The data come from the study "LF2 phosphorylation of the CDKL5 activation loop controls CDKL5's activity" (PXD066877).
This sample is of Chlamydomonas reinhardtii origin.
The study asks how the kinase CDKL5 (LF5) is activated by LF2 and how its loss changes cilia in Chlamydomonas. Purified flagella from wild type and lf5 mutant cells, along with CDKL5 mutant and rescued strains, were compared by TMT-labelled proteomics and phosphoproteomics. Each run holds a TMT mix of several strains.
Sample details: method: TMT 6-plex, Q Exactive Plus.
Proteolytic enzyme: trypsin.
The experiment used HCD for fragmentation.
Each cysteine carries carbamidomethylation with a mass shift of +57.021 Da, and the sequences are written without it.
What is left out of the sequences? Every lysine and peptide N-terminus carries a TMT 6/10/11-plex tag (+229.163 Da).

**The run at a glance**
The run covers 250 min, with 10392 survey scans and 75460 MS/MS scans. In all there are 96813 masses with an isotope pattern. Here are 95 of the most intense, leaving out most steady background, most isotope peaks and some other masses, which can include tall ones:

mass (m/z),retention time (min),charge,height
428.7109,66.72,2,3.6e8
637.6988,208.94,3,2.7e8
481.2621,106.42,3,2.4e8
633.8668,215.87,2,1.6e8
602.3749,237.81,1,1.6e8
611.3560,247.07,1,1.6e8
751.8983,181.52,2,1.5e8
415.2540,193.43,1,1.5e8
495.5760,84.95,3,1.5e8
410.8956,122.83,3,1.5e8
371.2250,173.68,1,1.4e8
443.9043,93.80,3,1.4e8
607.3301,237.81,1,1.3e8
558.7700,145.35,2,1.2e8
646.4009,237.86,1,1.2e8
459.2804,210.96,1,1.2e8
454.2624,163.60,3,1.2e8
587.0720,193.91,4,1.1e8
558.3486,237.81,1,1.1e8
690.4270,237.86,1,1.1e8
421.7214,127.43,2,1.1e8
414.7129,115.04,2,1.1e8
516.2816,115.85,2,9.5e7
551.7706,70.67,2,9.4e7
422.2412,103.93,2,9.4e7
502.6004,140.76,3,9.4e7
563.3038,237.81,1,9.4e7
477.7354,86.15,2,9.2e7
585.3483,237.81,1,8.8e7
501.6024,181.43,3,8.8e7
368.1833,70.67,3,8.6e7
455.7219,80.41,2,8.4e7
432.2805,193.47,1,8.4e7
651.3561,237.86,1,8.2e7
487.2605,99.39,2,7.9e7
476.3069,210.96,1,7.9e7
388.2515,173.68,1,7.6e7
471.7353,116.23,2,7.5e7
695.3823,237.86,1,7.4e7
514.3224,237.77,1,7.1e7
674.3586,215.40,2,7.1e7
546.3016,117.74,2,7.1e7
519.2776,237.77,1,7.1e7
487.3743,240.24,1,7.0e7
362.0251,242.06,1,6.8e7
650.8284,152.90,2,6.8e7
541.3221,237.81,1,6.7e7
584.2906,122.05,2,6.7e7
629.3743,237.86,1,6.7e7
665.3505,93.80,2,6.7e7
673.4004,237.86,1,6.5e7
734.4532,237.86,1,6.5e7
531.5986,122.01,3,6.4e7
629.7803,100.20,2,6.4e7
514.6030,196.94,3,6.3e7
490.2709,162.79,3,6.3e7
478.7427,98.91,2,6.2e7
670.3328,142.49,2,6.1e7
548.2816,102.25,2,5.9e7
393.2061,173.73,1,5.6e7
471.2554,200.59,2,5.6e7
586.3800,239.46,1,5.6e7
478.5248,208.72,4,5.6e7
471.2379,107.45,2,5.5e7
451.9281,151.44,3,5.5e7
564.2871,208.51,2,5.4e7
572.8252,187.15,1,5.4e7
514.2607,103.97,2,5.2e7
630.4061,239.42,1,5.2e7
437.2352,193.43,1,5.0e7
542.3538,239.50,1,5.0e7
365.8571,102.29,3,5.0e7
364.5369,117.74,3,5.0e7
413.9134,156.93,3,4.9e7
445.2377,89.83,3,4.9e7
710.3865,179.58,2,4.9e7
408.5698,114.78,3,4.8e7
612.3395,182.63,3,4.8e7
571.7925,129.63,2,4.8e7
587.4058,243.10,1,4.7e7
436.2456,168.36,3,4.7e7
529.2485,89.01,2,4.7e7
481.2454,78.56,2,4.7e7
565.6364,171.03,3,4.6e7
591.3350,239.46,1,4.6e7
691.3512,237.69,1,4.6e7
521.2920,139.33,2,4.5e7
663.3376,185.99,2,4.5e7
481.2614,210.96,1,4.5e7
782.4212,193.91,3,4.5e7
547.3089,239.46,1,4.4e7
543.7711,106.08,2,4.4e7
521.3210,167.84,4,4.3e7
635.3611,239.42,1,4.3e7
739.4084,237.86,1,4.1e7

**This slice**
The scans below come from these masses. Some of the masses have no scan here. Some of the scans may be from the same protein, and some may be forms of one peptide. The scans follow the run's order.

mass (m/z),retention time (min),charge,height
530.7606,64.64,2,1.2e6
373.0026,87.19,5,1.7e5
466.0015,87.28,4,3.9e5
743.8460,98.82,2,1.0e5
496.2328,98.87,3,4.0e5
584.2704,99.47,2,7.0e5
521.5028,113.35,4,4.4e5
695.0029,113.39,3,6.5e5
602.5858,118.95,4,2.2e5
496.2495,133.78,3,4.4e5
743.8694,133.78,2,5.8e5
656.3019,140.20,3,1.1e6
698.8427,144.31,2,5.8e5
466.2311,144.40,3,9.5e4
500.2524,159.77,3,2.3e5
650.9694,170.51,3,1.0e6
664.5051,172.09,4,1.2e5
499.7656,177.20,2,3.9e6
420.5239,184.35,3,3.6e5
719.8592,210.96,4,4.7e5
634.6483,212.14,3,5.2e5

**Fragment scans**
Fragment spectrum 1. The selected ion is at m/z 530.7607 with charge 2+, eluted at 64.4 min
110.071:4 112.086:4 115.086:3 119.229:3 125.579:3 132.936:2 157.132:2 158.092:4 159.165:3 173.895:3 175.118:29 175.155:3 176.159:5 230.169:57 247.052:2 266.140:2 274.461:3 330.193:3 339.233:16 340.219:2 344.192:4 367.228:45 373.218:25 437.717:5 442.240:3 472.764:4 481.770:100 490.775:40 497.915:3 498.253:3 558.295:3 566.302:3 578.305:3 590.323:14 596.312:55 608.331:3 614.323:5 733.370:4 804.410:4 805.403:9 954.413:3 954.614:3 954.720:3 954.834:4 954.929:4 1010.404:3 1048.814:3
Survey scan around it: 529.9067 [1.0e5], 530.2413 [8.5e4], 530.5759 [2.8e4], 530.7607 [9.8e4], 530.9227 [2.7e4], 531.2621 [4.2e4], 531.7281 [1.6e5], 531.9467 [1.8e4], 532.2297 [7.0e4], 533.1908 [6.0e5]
Best match: HPGS(ph)PTR [80%]; else anything else [20%]
From: Uncharacterized protein (CHLRE_12g511350v5, A0A2K3D2K7), if the peptide is right
Ion assignments:
y1: 175.118
y3: 373.218
b1: 367.228
y1-NH3: 158.092
y4-H3PO4: 442.240
y6-H3PO4: 596.312
b4-H3PO4: 590.323
b5-H3PO4 2+: 344.192
a1: 339.233
prec-H3PO4 2+: 481.770
immonium H: 110.071
immonium R-NH3: 112.086
intact tag: 230.169

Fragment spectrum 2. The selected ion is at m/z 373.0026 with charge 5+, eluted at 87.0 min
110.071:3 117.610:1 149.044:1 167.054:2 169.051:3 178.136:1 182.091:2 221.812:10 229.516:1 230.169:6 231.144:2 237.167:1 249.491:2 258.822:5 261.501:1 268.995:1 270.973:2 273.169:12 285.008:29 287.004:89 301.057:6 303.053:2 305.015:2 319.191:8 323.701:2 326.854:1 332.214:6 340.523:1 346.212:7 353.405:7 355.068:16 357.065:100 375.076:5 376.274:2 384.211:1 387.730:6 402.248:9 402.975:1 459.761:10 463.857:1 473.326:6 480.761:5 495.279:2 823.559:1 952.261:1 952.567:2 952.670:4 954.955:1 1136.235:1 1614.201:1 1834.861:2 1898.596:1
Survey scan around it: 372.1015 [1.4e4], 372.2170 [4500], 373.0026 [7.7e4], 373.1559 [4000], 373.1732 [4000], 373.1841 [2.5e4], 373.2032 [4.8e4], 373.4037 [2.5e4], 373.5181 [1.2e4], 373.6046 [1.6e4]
Best match: ARPHT(ph)ADSSRPK [99%]
From: Uncharacterized protein (CHLRE_12g511350v5, A0A2K3D2K7)
Ion assignments:
y1: 376.274
y2: 473.326
y2 2+: 237.167
y5 2+: 402.248
y6 2+: 459.761
y7 2+: 495.279
b4 2+: 346.212
b4 3+: 231.144
b5-H3PO4 2+: 387.730
b7-H3PO4 2+: 480.761
prec-H3PO4 5+: 353.405
immonium H: 110.071
intact tag: 230.169

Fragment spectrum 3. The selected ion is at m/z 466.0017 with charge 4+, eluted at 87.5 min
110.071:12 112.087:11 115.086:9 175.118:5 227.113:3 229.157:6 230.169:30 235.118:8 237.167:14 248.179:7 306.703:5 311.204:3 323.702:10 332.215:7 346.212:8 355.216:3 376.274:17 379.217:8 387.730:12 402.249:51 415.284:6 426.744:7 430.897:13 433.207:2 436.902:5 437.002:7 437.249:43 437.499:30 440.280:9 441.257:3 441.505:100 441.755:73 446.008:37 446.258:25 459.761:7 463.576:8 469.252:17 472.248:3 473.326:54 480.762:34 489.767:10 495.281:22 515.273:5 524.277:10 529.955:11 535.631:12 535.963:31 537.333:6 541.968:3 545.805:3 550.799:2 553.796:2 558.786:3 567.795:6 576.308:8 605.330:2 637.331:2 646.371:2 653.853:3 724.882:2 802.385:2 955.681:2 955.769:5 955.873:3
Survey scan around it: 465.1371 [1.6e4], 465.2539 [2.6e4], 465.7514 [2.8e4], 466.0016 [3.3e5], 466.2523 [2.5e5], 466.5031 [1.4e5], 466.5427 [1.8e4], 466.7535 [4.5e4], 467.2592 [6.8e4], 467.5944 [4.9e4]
The same neutral mass as scan 2, at another charge and at about the same time. The peaks in common include that scan's b4 2+, y1, y2, y2 2+, y5 2+, y6 2+ and y7 2+.
Best match: ARPHT(ph)ADSSRPK [99%]
From: Uncharacterized protein (CHLRE_12g511350v5, A0A2K3D2K7)
Ion assignments:
y1: 376.274
y2: 473.326
y2 2+: 237.167
y5 2+: 402.249
y6 2+: 459.761
y7 2+: 495.281
b2 2+: 229.157
b4 2+: 346.212
y3-NH3 2+: 306.703
y9-H3PO4 2+: 605.330
y10-H3PO4 2+: 653.853
b2-NH3: 440.280
b3-NH3: 537.333
b5-H3PO4 2+: 387.730
b7-H3PO4 2+: 480.762
b8-H3PO4 2+: 524.277
b9-H3PO4 2+: 567.795
prec-H3PO4 4+: 441.505
int. PH: 235.118
immonium H: 110.071
immonium R-NH3: 112.087
intact tag: 230.169
prec-H3PO4 4+ 13C: 441.755

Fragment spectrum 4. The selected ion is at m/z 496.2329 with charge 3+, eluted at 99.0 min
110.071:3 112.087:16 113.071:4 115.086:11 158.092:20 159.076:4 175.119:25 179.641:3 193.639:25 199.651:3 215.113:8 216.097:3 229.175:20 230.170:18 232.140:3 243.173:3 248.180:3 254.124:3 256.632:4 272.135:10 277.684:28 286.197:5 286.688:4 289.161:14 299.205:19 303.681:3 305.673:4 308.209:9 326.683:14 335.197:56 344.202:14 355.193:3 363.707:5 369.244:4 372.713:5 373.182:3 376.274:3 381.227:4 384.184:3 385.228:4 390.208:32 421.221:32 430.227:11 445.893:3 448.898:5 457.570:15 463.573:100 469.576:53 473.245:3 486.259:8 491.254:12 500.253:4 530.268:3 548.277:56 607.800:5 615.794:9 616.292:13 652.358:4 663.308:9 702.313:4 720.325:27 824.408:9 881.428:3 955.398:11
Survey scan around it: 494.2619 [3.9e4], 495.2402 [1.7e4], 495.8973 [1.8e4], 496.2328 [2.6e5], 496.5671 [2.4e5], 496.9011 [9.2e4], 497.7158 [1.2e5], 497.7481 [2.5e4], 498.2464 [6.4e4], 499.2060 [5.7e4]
Best match: RVS(ph)DGDGTTGGR [99%]
From: Aurora kinase (CHLRE_12g529550v5, Q9LLJ1)
Ion assignments:
y1: 175.119
y2: 232.140
y3: 289.161
y4: 390.208
y5: 491.254
y6: 548.277
y7: 663.308
y8: 720.325
b1 2+: 193.639
b2 2+: 243.173
b4 2+: 384.184
y1-NH3: 158.092
y2-NH3: 215.113
y3-NH3: 272.135
y4-NH3: 373.182
y5-H2O: 473.245
y6-H2O: 530.268
y8-H2O: 702.313
b3-H3PO4 2+: 277.684
b4-H3PO4 2+: 335.197
b5-H3PO4 2+: 363.707
b6-H3PO4 2+: 421.221
b8-H3PO4 2+: 500.253
b11-H3PO4 2+: 607.800
prec-H3PO4 3+: 463.573
int. GT: 159.076
int. TGG: 216.097
immonium R-NH3: 112.087
intact tag: 230.170

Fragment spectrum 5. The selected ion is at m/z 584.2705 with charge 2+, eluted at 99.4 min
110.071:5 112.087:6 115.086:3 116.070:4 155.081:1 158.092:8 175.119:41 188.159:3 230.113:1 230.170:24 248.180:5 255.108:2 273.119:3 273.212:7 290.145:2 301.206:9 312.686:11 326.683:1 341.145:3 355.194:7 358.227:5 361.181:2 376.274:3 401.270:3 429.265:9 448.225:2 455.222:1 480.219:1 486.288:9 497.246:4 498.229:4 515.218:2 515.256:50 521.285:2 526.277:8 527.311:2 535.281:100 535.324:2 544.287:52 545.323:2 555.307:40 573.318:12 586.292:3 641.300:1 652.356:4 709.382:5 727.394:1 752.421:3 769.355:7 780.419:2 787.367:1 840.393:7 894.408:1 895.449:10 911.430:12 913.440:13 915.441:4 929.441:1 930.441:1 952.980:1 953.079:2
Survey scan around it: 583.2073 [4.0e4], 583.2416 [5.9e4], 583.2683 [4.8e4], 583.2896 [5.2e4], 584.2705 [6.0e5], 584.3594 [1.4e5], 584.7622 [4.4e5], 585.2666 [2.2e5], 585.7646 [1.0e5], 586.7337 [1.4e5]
Best match: AGAGS(ph)PGADR [99%]
From: Uncharacterized protein (CHLRE_07g357550v5, A0A2K3DLQ9)
Ion assignments:
y1: 175.119
y2: 290.145
y3: 361.181
y5: 515.256
b1: 301.206
b2: 358.227
b3: 429.265
b4: 486.288
y1-NH3: 158.092
y2-NH3: 273.119
y5-H2O: 497.246
y5-NH3: 498.229
y7-H3PO4: 641.300
y9-H3PO4: 769.355
b5-H3PO4: 555.307
b6-H3PO4: 652.356
b7-H3PO4: 709.382
b8-H3PO4: 780.419
b9-H3PO4: 895.449
a1: 273.212
a3: 401.270
prec-H3PO4 2+: 535.281
int. PG: 155.081
int. PGAD: 341.145
immonium R-NH3: 112.087
intact tag: 230.170

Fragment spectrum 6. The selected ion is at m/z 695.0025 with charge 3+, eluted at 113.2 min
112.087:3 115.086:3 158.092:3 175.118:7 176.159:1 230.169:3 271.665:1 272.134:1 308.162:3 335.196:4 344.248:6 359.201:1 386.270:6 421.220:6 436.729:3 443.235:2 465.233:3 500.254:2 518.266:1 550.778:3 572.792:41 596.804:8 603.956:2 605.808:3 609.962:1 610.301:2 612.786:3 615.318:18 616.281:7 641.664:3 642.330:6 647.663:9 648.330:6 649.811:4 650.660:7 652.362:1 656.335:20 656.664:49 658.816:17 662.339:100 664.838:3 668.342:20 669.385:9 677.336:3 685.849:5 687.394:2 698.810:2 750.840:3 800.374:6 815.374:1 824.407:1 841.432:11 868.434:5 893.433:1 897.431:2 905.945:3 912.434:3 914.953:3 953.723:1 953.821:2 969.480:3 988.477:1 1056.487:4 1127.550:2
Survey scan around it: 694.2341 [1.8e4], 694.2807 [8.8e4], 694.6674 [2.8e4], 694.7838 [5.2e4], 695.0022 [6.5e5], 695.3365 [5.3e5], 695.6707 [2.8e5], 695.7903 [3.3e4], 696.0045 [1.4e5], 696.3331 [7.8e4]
Best match: RVS(ph)DGDGTTGGRPSAAGGR [90%]
From: Aurora kinase (CHLRE_12g529550v5, Q9LLJ1)
Ion assignments:
y1: 175.118
y6: 518.266
y7: 615.318
y7 2+: 308.162
y10 2+: 443.235
y13 2+: 572.792
y15 2+: 658.816
b1: 386.270
y1-NH3: 158.092
y3-NH3: 272.134
y6-H2O: 500.254
y10-NH3: 868.434
y11-NH3: 969.480
y13-NH3: 1127.550
y15-H2O 2+: 649.811
y17-H3PO4 2+: 750.840
y18-H3PO4 2+: 800.374
b4-H3PO4: 669.385
b4-H3PO4 2+: 335.196
b6-H3PO4: 841.432
b6-H3PO4 2+: 421.220
b9-H3PO4 2+: 550.778
b12-H3PO4 2+: 685.849
b18-H3PO4 2+: 905.945
prec-H3PO4 3+: 662.339
immonium R-NH3: 112.087
intact tag: 230.169

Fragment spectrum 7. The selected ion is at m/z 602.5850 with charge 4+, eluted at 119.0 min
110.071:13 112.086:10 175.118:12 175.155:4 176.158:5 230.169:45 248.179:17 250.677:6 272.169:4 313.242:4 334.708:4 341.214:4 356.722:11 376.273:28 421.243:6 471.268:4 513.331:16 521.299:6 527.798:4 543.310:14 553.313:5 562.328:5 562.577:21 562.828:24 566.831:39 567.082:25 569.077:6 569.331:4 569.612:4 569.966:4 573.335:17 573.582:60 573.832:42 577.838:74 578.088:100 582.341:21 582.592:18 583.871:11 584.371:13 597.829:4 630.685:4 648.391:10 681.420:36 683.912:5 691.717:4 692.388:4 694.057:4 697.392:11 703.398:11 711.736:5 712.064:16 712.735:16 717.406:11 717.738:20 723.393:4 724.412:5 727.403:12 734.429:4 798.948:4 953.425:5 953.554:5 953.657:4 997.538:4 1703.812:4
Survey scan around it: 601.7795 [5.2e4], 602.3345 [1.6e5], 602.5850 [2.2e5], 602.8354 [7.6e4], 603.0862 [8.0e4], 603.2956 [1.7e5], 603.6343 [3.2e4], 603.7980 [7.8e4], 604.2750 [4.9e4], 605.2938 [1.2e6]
Best match: no reliable match

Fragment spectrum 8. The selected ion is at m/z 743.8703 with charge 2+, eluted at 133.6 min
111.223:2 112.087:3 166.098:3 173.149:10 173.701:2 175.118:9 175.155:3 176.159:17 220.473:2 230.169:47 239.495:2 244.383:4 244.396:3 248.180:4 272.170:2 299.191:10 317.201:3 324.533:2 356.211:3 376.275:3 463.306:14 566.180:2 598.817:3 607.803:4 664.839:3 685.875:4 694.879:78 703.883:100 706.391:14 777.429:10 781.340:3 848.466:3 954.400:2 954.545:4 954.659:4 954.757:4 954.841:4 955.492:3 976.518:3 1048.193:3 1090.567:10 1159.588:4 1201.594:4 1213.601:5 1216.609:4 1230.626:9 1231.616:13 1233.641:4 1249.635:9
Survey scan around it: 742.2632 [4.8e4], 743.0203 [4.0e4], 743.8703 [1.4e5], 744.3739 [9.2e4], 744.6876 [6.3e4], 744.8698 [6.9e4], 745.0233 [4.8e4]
Best match: S(ph)GGGAAAGGESK [99%]
From: proline--tRNA ligase (CHLRE_10g429100v5, A0A2K3D9Q8)
Ion assignments:
y1: 376.275
y2: 463.306
y5: 706.391
y6: 777.429
y7: 848.466
y9: 976.518
y11: 1090.567
b7: 781.340
b2-H3PO4: 356.211
prec-H3PO4 2+: 694.879
intact tag: 230.169

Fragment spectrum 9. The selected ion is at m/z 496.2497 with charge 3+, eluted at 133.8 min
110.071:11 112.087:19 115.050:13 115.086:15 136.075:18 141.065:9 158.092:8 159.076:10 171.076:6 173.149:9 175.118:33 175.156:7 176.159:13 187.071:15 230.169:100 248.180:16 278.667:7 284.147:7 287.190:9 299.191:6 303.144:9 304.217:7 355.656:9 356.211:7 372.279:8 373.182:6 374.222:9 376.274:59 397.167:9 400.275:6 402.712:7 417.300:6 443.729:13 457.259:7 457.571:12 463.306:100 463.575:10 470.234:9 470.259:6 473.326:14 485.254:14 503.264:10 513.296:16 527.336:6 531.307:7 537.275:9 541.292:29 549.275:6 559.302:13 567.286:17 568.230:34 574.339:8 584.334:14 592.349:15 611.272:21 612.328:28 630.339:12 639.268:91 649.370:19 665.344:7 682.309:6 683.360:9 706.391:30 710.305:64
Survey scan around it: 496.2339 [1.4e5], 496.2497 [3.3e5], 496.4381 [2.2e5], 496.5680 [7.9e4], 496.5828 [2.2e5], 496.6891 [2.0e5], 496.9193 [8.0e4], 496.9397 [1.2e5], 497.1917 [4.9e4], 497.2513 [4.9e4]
Same neutral mass as scan 8, in a different charge state and at about the same time. Shared peaks include that scan's y1, y2 and y5.
Best match: S(ph)GGGAAAGGESK [99%]
From: proline--tRNA ligase (CHLRE_10g429100v5, A0A2K3D9Q8)
Ion assignments:
y1: 376.274
y2: 463.306
y3: 592.349
y4: 649.370
y5: 706.391
b1: 397.167
b4: 568.230
b5: 639.268
b6: 710.305
y3-H2O: 574.339
y11-NH3 2+: 537.275
b2-H3PO4: 356.211
b4-H3PO4: 470.259
b5-H3PO4: 541.292
b6-H3PO4: 612.328
b7-H3PO4: 683.360
a5: 611.272
a6: 682.309
int. GG: 115.050
int. GE-CO: 159.076
int. GE: 187.071
intact tag: 230.169

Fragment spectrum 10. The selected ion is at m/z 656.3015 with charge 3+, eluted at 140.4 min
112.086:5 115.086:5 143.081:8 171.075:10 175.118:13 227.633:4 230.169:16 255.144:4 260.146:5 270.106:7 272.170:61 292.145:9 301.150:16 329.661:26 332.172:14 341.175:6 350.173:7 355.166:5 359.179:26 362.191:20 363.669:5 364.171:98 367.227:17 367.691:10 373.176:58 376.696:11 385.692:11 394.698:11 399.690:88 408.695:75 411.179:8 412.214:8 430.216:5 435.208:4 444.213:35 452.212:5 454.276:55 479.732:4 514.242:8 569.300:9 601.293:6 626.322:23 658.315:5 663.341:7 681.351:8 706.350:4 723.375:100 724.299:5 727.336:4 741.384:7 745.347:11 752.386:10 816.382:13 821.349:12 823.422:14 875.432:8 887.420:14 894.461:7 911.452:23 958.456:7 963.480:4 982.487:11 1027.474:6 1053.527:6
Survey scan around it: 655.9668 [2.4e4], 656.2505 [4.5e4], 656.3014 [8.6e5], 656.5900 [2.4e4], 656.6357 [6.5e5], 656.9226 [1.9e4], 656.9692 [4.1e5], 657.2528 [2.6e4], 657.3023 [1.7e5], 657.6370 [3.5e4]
Best match: HSM(ox)GSAAASTPGDIS(ph)PR [99%]
From: Uncharacterized protein (CHLRE_12g511350v5, A0A2K3D2K7)
Ion assignments:
y1: 175.118
y2: 272.170
y6: 724.299
y7: 821.349
y7 2+: 411.179
b1: 367.227
b2 2+: 227.633
b3: 601.293
b3 2+: 301.150
b4: 658.315
b4 2+: 329.661
b5: 745.347
b5 2+: 373.176
b6: 816.382
b6 2+: 408.695
b7: 887.420
b7 2+: 444.213
b8: 958.456
b8 2+: 479.732
y2-NH3: 255.144
y4-H3PO4: 454.276
y5-H3PO4: 569.300
y6-H3PO4: 626.322
y7-H3PO4: 723.375
y7-H3PO4 2+: 362.191
y9-H3PO4: 911.452
y10-H3PO4: 982.487
y11-H3PO4: 1053.527
b3-H2O 2+: 292.145
b5-CH4SO: 681.351
b5-H2O: 727.336
b5-H2O 2+: 364.171
b6-CH4SO: 752.386
b6-H2O 2+: 399.690
b7-CH4SO: 823.422
b7-H2O 2+: 435.208
b8-CH4SO: 894.461
b9-H2O: 1027.474
b9-H2O 2+: 514.242
int. AA-CO: 115.086
int. AA: 143.081
int. PGD: 270.106
immonium R-NH3: 112.086
intact tag: 230.169

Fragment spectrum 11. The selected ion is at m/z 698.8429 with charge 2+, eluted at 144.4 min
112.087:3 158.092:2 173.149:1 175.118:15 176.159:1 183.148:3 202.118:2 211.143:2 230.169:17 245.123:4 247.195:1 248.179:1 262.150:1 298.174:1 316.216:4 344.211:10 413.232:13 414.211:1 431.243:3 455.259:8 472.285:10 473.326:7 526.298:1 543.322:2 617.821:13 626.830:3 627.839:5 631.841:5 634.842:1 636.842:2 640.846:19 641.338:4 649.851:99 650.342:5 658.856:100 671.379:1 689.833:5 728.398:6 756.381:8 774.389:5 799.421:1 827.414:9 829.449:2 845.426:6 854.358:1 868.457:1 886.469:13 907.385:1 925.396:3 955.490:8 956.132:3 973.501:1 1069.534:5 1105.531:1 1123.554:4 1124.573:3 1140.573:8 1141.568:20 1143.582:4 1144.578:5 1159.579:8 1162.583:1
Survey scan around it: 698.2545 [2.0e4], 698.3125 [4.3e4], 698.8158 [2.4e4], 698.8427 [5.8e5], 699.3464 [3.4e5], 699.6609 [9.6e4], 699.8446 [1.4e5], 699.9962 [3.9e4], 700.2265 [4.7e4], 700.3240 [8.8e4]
Best match: NS(ph)GTGQAPLSR [98%]
From: Aurora kinase (CHLRE_12g529550v5, Q9LLJ1)
Ion assignments:
y1: 175.118
y2: 262.150
y4: 472.285
y5: 543.322
y6: 671.379
y7: 728.398
y8: 829.449
y9: 886.469
b1: 344.211
b6: 854.358
b7: 925.396
y1-NH3: 158.092
y2-NH3: 245.123
y4-NH3: 455.259
y5-NH3: 526.298
y9-H2O: 868.457
y10-H3PO4: 955.490
b2-H3PO4: 413.232
b6-H3PO4: 756.381
b7-H3PO4: 827.414
b7-H2O: 907.385
a1: 316.216
prec-H3PO4 2+: 649.851
prec-H2O 2+: 689.833
int. PL-CO: 183.148
int. PL: 211.143
int. PLS: 298.174
immonium R-NH3: 112.087
intact tag: 230.169

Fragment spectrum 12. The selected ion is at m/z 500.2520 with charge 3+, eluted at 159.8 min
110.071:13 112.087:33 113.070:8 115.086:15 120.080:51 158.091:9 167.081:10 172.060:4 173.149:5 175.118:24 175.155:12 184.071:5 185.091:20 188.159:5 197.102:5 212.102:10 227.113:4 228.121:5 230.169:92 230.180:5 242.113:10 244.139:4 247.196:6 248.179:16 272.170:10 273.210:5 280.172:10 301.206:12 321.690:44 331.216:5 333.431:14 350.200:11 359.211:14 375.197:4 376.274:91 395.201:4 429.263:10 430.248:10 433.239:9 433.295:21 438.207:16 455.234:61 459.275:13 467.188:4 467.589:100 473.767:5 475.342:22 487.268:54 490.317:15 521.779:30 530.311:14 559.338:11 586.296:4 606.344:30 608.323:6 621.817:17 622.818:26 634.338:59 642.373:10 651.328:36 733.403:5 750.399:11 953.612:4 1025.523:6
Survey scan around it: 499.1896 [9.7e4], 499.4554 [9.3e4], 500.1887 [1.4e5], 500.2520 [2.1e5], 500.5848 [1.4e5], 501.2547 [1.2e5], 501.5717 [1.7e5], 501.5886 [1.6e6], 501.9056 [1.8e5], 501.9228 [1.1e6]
Best match: EAGFVGRPNS(ph)R [90%]
From: RNA helicase (CHLRE_03g171650v5, A0A2K3DX35)
Ion assignments:
y1: 175.118
b1: 359.211
b2: 430.248
b3: 487.268
b4: 634.338
b5: 733.403
b7 2+: 473.767
y1-NH3: 158.091
y2-H3PO4: 244.139
y4-H3PO4: 455.234
y4-H3PO4 2+: 228.121
y10-H3PO4 2+: 521.779
a1: 331.216
a3: 459.275
a4: 606.344
prec-H3PO4 3+: 467.589
immonium R-NH3: 112.087
immonium F: 120.080
intact tag: 230.169

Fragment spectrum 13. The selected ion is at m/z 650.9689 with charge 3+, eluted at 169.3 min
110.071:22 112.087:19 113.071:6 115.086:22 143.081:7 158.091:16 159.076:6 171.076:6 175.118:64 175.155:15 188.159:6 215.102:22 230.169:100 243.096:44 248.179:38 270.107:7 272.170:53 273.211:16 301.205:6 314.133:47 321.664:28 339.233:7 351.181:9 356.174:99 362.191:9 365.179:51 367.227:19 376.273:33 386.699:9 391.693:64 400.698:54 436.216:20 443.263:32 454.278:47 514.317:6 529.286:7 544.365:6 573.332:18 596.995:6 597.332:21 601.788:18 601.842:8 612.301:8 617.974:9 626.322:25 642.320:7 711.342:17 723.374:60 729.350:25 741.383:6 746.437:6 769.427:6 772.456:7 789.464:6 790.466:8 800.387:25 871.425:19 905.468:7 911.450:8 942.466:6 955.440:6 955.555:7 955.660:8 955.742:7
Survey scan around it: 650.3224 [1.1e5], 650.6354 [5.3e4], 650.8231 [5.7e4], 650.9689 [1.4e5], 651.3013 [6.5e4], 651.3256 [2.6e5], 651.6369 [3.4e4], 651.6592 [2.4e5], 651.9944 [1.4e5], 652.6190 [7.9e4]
Compared with scan 10, this peptide measures about 16.00 Da lighter. Shared peaks include scan 10's b1, y1 and y2. Moved by the same mass, divided by the ion's charge: scan 10's b4 to 642.320, b4 2+ to 321.664, b5 to 729.350, b5 2+ to 365.179, b6 to 800.387.
Best match: HSMGSAAASTPGDIS(ph)PR [99%]
From: Uncharacterized protein (CHLRE_12g511350v5, A0A2K3D2K7)
Ion assignments:
y1: 175.118
y2: 272.170
b1: 367.227
b4: 642.320
b4 2+: 321.664
b5: 729.350
b5 2+: 365.179
b6: 800.387
b6 2+: 400.698
b7: 871.425
b7 2+: 436.216
b8: 942.466
y1-NH3: 158.091
y4-H3PO4: 454.278
y6-H3PO4: 626.322
y7-H3PO4: 723.374
y7-H3PO4 2+: 362.191
y9-H3PO4: 911.450
b5-H2O: 711.342
b5-H2O 2+: 356.174
b6-H2O 2+: 391.693
a1: 339.233
int. AA-CO: 115.086
int. AA: 143.081
int. SA: 159.076
int. PGD: 270.107
immonium H: 110.071
immonium R-NH3: 112.087
intact tag: 230.169

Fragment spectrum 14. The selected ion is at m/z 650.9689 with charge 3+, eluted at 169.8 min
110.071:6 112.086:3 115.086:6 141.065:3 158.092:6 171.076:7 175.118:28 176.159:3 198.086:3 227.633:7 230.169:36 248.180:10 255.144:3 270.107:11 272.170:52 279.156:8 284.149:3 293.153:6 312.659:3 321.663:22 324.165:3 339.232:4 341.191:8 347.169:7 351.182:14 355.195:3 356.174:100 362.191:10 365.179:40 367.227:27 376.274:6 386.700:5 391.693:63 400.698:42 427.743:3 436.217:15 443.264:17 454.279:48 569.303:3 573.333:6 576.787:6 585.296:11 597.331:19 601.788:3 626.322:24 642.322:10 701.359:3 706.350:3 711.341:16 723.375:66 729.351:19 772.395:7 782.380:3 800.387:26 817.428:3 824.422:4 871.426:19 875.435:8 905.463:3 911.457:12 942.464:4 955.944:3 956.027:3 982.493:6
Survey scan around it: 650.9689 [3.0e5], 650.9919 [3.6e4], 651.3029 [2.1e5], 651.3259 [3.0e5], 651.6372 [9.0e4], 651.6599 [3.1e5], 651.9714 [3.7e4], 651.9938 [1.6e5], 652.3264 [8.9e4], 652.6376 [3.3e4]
Same precursor as scan 13. Recurring here: that scan's b5 2+, b6, b6 2+, b7, b7 2+, b8, y1 and y2.
Best match: HSMGSAAASTPGDIS(ph)PR [99%]
From: Uncharacterized protein (CHLRE_12g511350v5, A0A2K3D2K7)
Ion assignments:
y1: 175.118
y2: 272.170
b1: 367.227
b2 2+: 227.633
b3: 585.296
b3 2+: 293.153
b4: 642.322
b4 2+: 321.663
b5: 729.351
b5 2+: 365.179
b6: 800.387
b6 2+: 400.698
b7: 871.426
b7 2+: 436.217
b8: 942.464
y1-NH3: 158.092
y2-NH3: 255.144
y3-H3PO4: 341.191
y4-H3PO4: 454.279
y5-H3PO4: 569.303
y6-H3PO4: 626.322
y7-H3PO4: 723.375
y7-H3PO4 2+: 362.191
y8-H3PO4: 824.422
y9-H3PO4: 911.457
y10-H3PO4: 982.493
b3-H2O 2+: 284.149
b4-H2O 2+: 312.659
b5-H2O: 711.341
b5-H2O 2+: 356.174
b6-H2O: 782.380
b6-H2O 2+: 391.693
a1: 339.232
a5: 701.359
a6: 772.395
int. PGD: 270.107
immonium H: 110.071
immonium R-NH3: 112.086
intact tag: 230.169

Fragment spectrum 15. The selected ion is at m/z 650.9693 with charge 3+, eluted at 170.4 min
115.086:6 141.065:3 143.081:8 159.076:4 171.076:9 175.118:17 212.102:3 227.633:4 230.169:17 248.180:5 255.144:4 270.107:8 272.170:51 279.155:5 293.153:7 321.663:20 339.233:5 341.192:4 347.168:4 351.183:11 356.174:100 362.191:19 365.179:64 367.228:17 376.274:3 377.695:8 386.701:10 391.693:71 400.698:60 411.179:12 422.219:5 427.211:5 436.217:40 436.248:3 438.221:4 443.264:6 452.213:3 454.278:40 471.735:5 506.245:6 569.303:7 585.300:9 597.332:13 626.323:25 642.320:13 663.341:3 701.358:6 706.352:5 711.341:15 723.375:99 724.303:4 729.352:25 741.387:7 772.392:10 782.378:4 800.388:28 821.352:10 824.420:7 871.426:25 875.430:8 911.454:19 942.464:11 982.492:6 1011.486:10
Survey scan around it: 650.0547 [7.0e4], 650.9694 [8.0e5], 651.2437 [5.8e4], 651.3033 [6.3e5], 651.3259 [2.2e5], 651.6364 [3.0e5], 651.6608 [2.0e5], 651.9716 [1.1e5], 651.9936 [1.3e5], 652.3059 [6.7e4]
The same precursor as scan 13. Recurring here: scan 13's b5 2+, b6, b6 2+, b7, b7 2+, b8, y1 and y2.
Best match: HSMGSAAASTPGDIS(ph)PR [99%]
From: Uncharacterized protein (CHLRE_12g511350v5, A0A2K3D2K7)
Ion assignments:
y1: 175.118
y2: 272.170
y6: 724.303
y7: 821.352
y7 2+: 411.179
b1: 367.228
b2 2+: 227.633
b3: 585.300
b3 2+: 293.153
b4: 642.320
b4 2+: 321.663
b5: 729.352
b5 2+: 365.179
b6: 800.388
b6 2+: 400.698
b7: 871.426
b7 2+: 436.217
b8: 942.464
b8 2+: 471.735
y2-NH3: 255.144
y3-H3PO4: 341.192
y4-H3PO4: 454.278
y5-H3PO4: 569.303
y6-H3PO4: 626.323
y7-H3PO4: 723.375
y7-H3PO4 2+: 362.191
y8-H3PO4: 824.420
y9-H3PO4: 911.454
y10-H3PO4: 982.492
b2-H2O: 436.248
b5-H2O: 711.341
b5-H2O 2+: 356.174
b6-H2O: 782.378
b6-H2O 2+: 391.693
b7-H2O 2+: 427.211
b9-H2O: 1011.486
b9-H2O 2+: 506.245
a1: 339.233
a5: 701.358
a6: 772.392
int. AA-CO: 115.086
int. SA-H2O: 141.065
int. AA: 143.081
int. SA: 159.076
int. PGD: 270.107
intact tag: 230.169

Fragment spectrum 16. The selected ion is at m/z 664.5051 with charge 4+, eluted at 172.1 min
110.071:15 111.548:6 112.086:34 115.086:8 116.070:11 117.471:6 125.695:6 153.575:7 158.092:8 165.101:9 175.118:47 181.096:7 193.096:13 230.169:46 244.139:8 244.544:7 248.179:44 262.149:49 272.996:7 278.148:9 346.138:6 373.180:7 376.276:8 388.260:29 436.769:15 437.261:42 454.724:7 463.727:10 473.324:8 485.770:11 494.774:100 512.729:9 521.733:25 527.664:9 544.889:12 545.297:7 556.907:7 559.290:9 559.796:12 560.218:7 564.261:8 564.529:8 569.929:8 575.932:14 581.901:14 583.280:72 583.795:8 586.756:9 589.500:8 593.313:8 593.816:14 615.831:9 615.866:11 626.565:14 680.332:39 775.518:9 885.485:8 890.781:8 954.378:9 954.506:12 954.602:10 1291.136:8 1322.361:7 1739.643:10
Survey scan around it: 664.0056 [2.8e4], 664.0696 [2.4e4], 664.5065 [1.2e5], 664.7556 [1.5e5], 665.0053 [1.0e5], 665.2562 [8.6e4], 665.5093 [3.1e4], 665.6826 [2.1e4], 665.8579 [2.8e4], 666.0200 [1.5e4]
Best match: unknown

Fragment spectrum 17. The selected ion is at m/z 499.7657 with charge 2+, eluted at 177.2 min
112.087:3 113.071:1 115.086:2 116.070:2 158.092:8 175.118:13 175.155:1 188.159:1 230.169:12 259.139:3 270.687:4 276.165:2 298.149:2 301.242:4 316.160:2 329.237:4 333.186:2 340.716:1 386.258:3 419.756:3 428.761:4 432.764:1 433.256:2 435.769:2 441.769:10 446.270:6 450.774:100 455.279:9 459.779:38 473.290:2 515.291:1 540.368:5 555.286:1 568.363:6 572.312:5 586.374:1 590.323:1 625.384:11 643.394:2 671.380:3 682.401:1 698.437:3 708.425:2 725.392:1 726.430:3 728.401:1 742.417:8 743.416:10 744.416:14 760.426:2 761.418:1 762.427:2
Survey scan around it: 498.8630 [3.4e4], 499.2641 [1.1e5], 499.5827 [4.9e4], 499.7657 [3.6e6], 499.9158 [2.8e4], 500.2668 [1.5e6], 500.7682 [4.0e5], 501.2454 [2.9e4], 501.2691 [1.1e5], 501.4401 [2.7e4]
Best match: VGS(ph)LGTR [99%]
From: Uncharacterized protein (CHLRE_12g511350v5, A0A2K3D2K7)
Ion assignments:
y1: 175.118
y2: 276.165
y3: 333.186
y4: 446.270
b1: 329.237
b2: 386.258
y1-NH3: 158.092
y2-NH3: 259.139
y3-NH3: 316.160
y5-H3PO4: 515.291
y6-H3PO4: 572.312
b3-H3PO4: 455.279
b4-H3PO4: 568.363
b5-H3PO4: 625.384
b6-H3PO4: 726.430
a1: 301.242
prec-H3PO4 2+: 450.774
immonium R-NH3: 112.087
intact tag: 230.169

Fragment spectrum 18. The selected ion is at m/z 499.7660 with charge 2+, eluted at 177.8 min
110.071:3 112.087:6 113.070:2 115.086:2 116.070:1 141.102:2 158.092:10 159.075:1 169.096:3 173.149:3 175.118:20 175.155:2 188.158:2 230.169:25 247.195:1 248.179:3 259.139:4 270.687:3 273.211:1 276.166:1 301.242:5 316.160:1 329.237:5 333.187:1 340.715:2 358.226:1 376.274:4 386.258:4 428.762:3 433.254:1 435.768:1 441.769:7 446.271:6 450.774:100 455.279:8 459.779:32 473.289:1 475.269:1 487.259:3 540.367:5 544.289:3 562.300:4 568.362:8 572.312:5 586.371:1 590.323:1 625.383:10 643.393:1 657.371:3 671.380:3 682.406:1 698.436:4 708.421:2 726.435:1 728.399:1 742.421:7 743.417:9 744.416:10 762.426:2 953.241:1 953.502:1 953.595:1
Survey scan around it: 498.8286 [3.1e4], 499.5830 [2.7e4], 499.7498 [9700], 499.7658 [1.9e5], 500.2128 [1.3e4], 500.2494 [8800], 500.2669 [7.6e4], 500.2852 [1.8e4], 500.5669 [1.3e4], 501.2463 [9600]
Same precursor as scan 17. The peaks in common include that scan's b1, b2, y1, y2, y3 and y4.
Best match: VGS(ph)LGTR [99%]
From: Uncharacterized protein (CHLRE_12g511350v5, A0A2K3D2K7)
Ion assignments:
y1: 175.118
y2: 276.166
y3: 333.187
y4: 446.271
b1: 329.237
b2: 386.258
y1-NH3: 158.092
y2-NH3: 259.139
y3-NH3: 316.160
y6-H3PO4: 572.312
b3-H3PO4: 455.279
b4-H3PO4: 568.362
b5-H3PO4: 625.383
b6-H3PO4: 726.435
a1: 301.242
prec-H3PO4 2+: 450.774
int. GT: 159.075
immonium R-NH3: 112.087
intact tag: 230.169

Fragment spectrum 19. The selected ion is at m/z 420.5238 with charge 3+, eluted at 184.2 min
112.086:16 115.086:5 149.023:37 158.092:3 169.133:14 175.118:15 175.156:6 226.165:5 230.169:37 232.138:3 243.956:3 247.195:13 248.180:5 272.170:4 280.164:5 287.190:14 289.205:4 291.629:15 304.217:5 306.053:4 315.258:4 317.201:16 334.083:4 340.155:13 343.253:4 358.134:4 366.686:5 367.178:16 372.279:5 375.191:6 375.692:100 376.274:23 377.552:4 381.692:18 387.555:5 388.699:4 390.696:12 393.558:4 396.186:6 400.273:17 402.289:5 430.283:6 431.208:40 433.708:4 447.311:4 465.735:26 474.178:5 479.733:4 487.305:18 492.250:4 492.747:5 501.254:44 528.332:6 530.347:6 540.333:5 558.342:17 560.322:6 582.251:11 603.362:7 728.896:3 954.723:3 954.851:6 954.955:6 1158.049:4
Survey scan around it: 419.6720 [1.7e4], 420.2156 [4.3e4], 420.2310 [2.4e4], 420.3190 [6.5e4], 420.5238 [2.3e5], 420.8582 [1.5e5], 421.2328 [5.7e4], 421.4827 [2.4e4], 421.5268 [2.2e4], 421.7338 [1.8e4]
Best match: no peptide assigned

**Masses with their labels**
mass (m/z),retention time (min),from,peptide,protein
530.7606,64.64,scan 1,HPGS(ph)PTR (uncertain),"Uncharacterized protein (A0A2K3D2K7), if the peptide is right"
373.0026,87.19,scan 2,ARPHT(ph)ADSSRPK,Uncharacterized protein (A0A2K3D2K7)
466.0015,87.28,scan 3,ARPHT(ph)ADSSRPK,Uncharacterized protein (A0A2K3D2K7)
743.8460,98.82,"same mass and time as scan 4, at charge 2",RVS(ph)DGDGTTGGR,Aurora kinase (Q9LLJ1)
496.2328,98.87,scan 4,RVS(ph)DGDGTTGGR,Aurora kinase (Q9LLJ1)
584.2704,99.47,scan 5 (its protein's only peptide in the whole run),AGAGS(ph)PGADR,Uncharacterized protein (A0A2K3DLQ9) (rests on one peptide)
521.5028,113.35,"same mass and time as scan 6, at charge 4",RVS(ph)DGDGTTGGRPSAAGGR,Aurora kinase (Q9LLJ1)
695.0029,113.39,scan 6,RVS(ph)DGDGTTGGRPSAAGGR,Aurora kinase (Q9LLJ1)
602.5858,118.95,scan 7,unknown,-
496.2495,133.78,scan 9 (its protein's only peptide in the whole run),S(ph)GGGAAAGGESK,proline--tRNA ligase (A0A2K3D9Q8) (rests on one peptide)
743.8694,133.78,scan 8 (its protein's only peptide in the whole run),S(ph)GGGAAAGGESK,proline--tRNA ligase (A0A2K3D9Q8) (rests on one peptide)
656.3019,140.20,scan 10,HSM(ox)GSAAASTPGDIS(ph)PR,Uncharacterized protein (A0A2K3D2K7)
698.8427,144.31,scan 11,NS(ph)GTGQAPLSR,Aurora kinase (Q9LLJ1)
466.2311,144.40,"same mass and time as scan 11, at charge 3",NS(ph)GTGQAPLSR,Aurora kinase (Q9LLJ1)
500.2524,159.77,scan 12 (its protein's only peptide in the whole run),EAGFVGRPNS(ph)R,RNA helicase (A0A2K3DX35) (rests on one peptide)
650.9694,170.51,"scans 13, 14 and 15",HSMGSAAASTPGDIS(ph)PR,Uncharacterized protein (A0A2K3D2K7)
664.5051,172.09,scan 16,unknown,-
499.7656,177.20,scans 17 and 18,VGS(ph)LGTR,Uncharacterized protein (A0A2K3D2K7)
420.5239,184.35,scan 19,unknown,-
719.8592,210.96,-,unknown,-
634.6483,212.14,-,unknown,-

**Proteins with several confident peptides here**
- Scans 2, 3, 10, 13, 14, 15, 17 and 18: 3 peptides of Uncharacterized protein (CHLRE_12g511350v5, A0A2K3D2K7). These scans cover residues 33-61 and 860-866 of its 931 residues. Scan 1 may belong here too.
- Scans 4, 6 and 11: 3 peptides of Aurora kinase (CHLRE_12g529550v5, Q9LLJ1). These scans cover residues 405-423 and 432-442 of its 769 residues.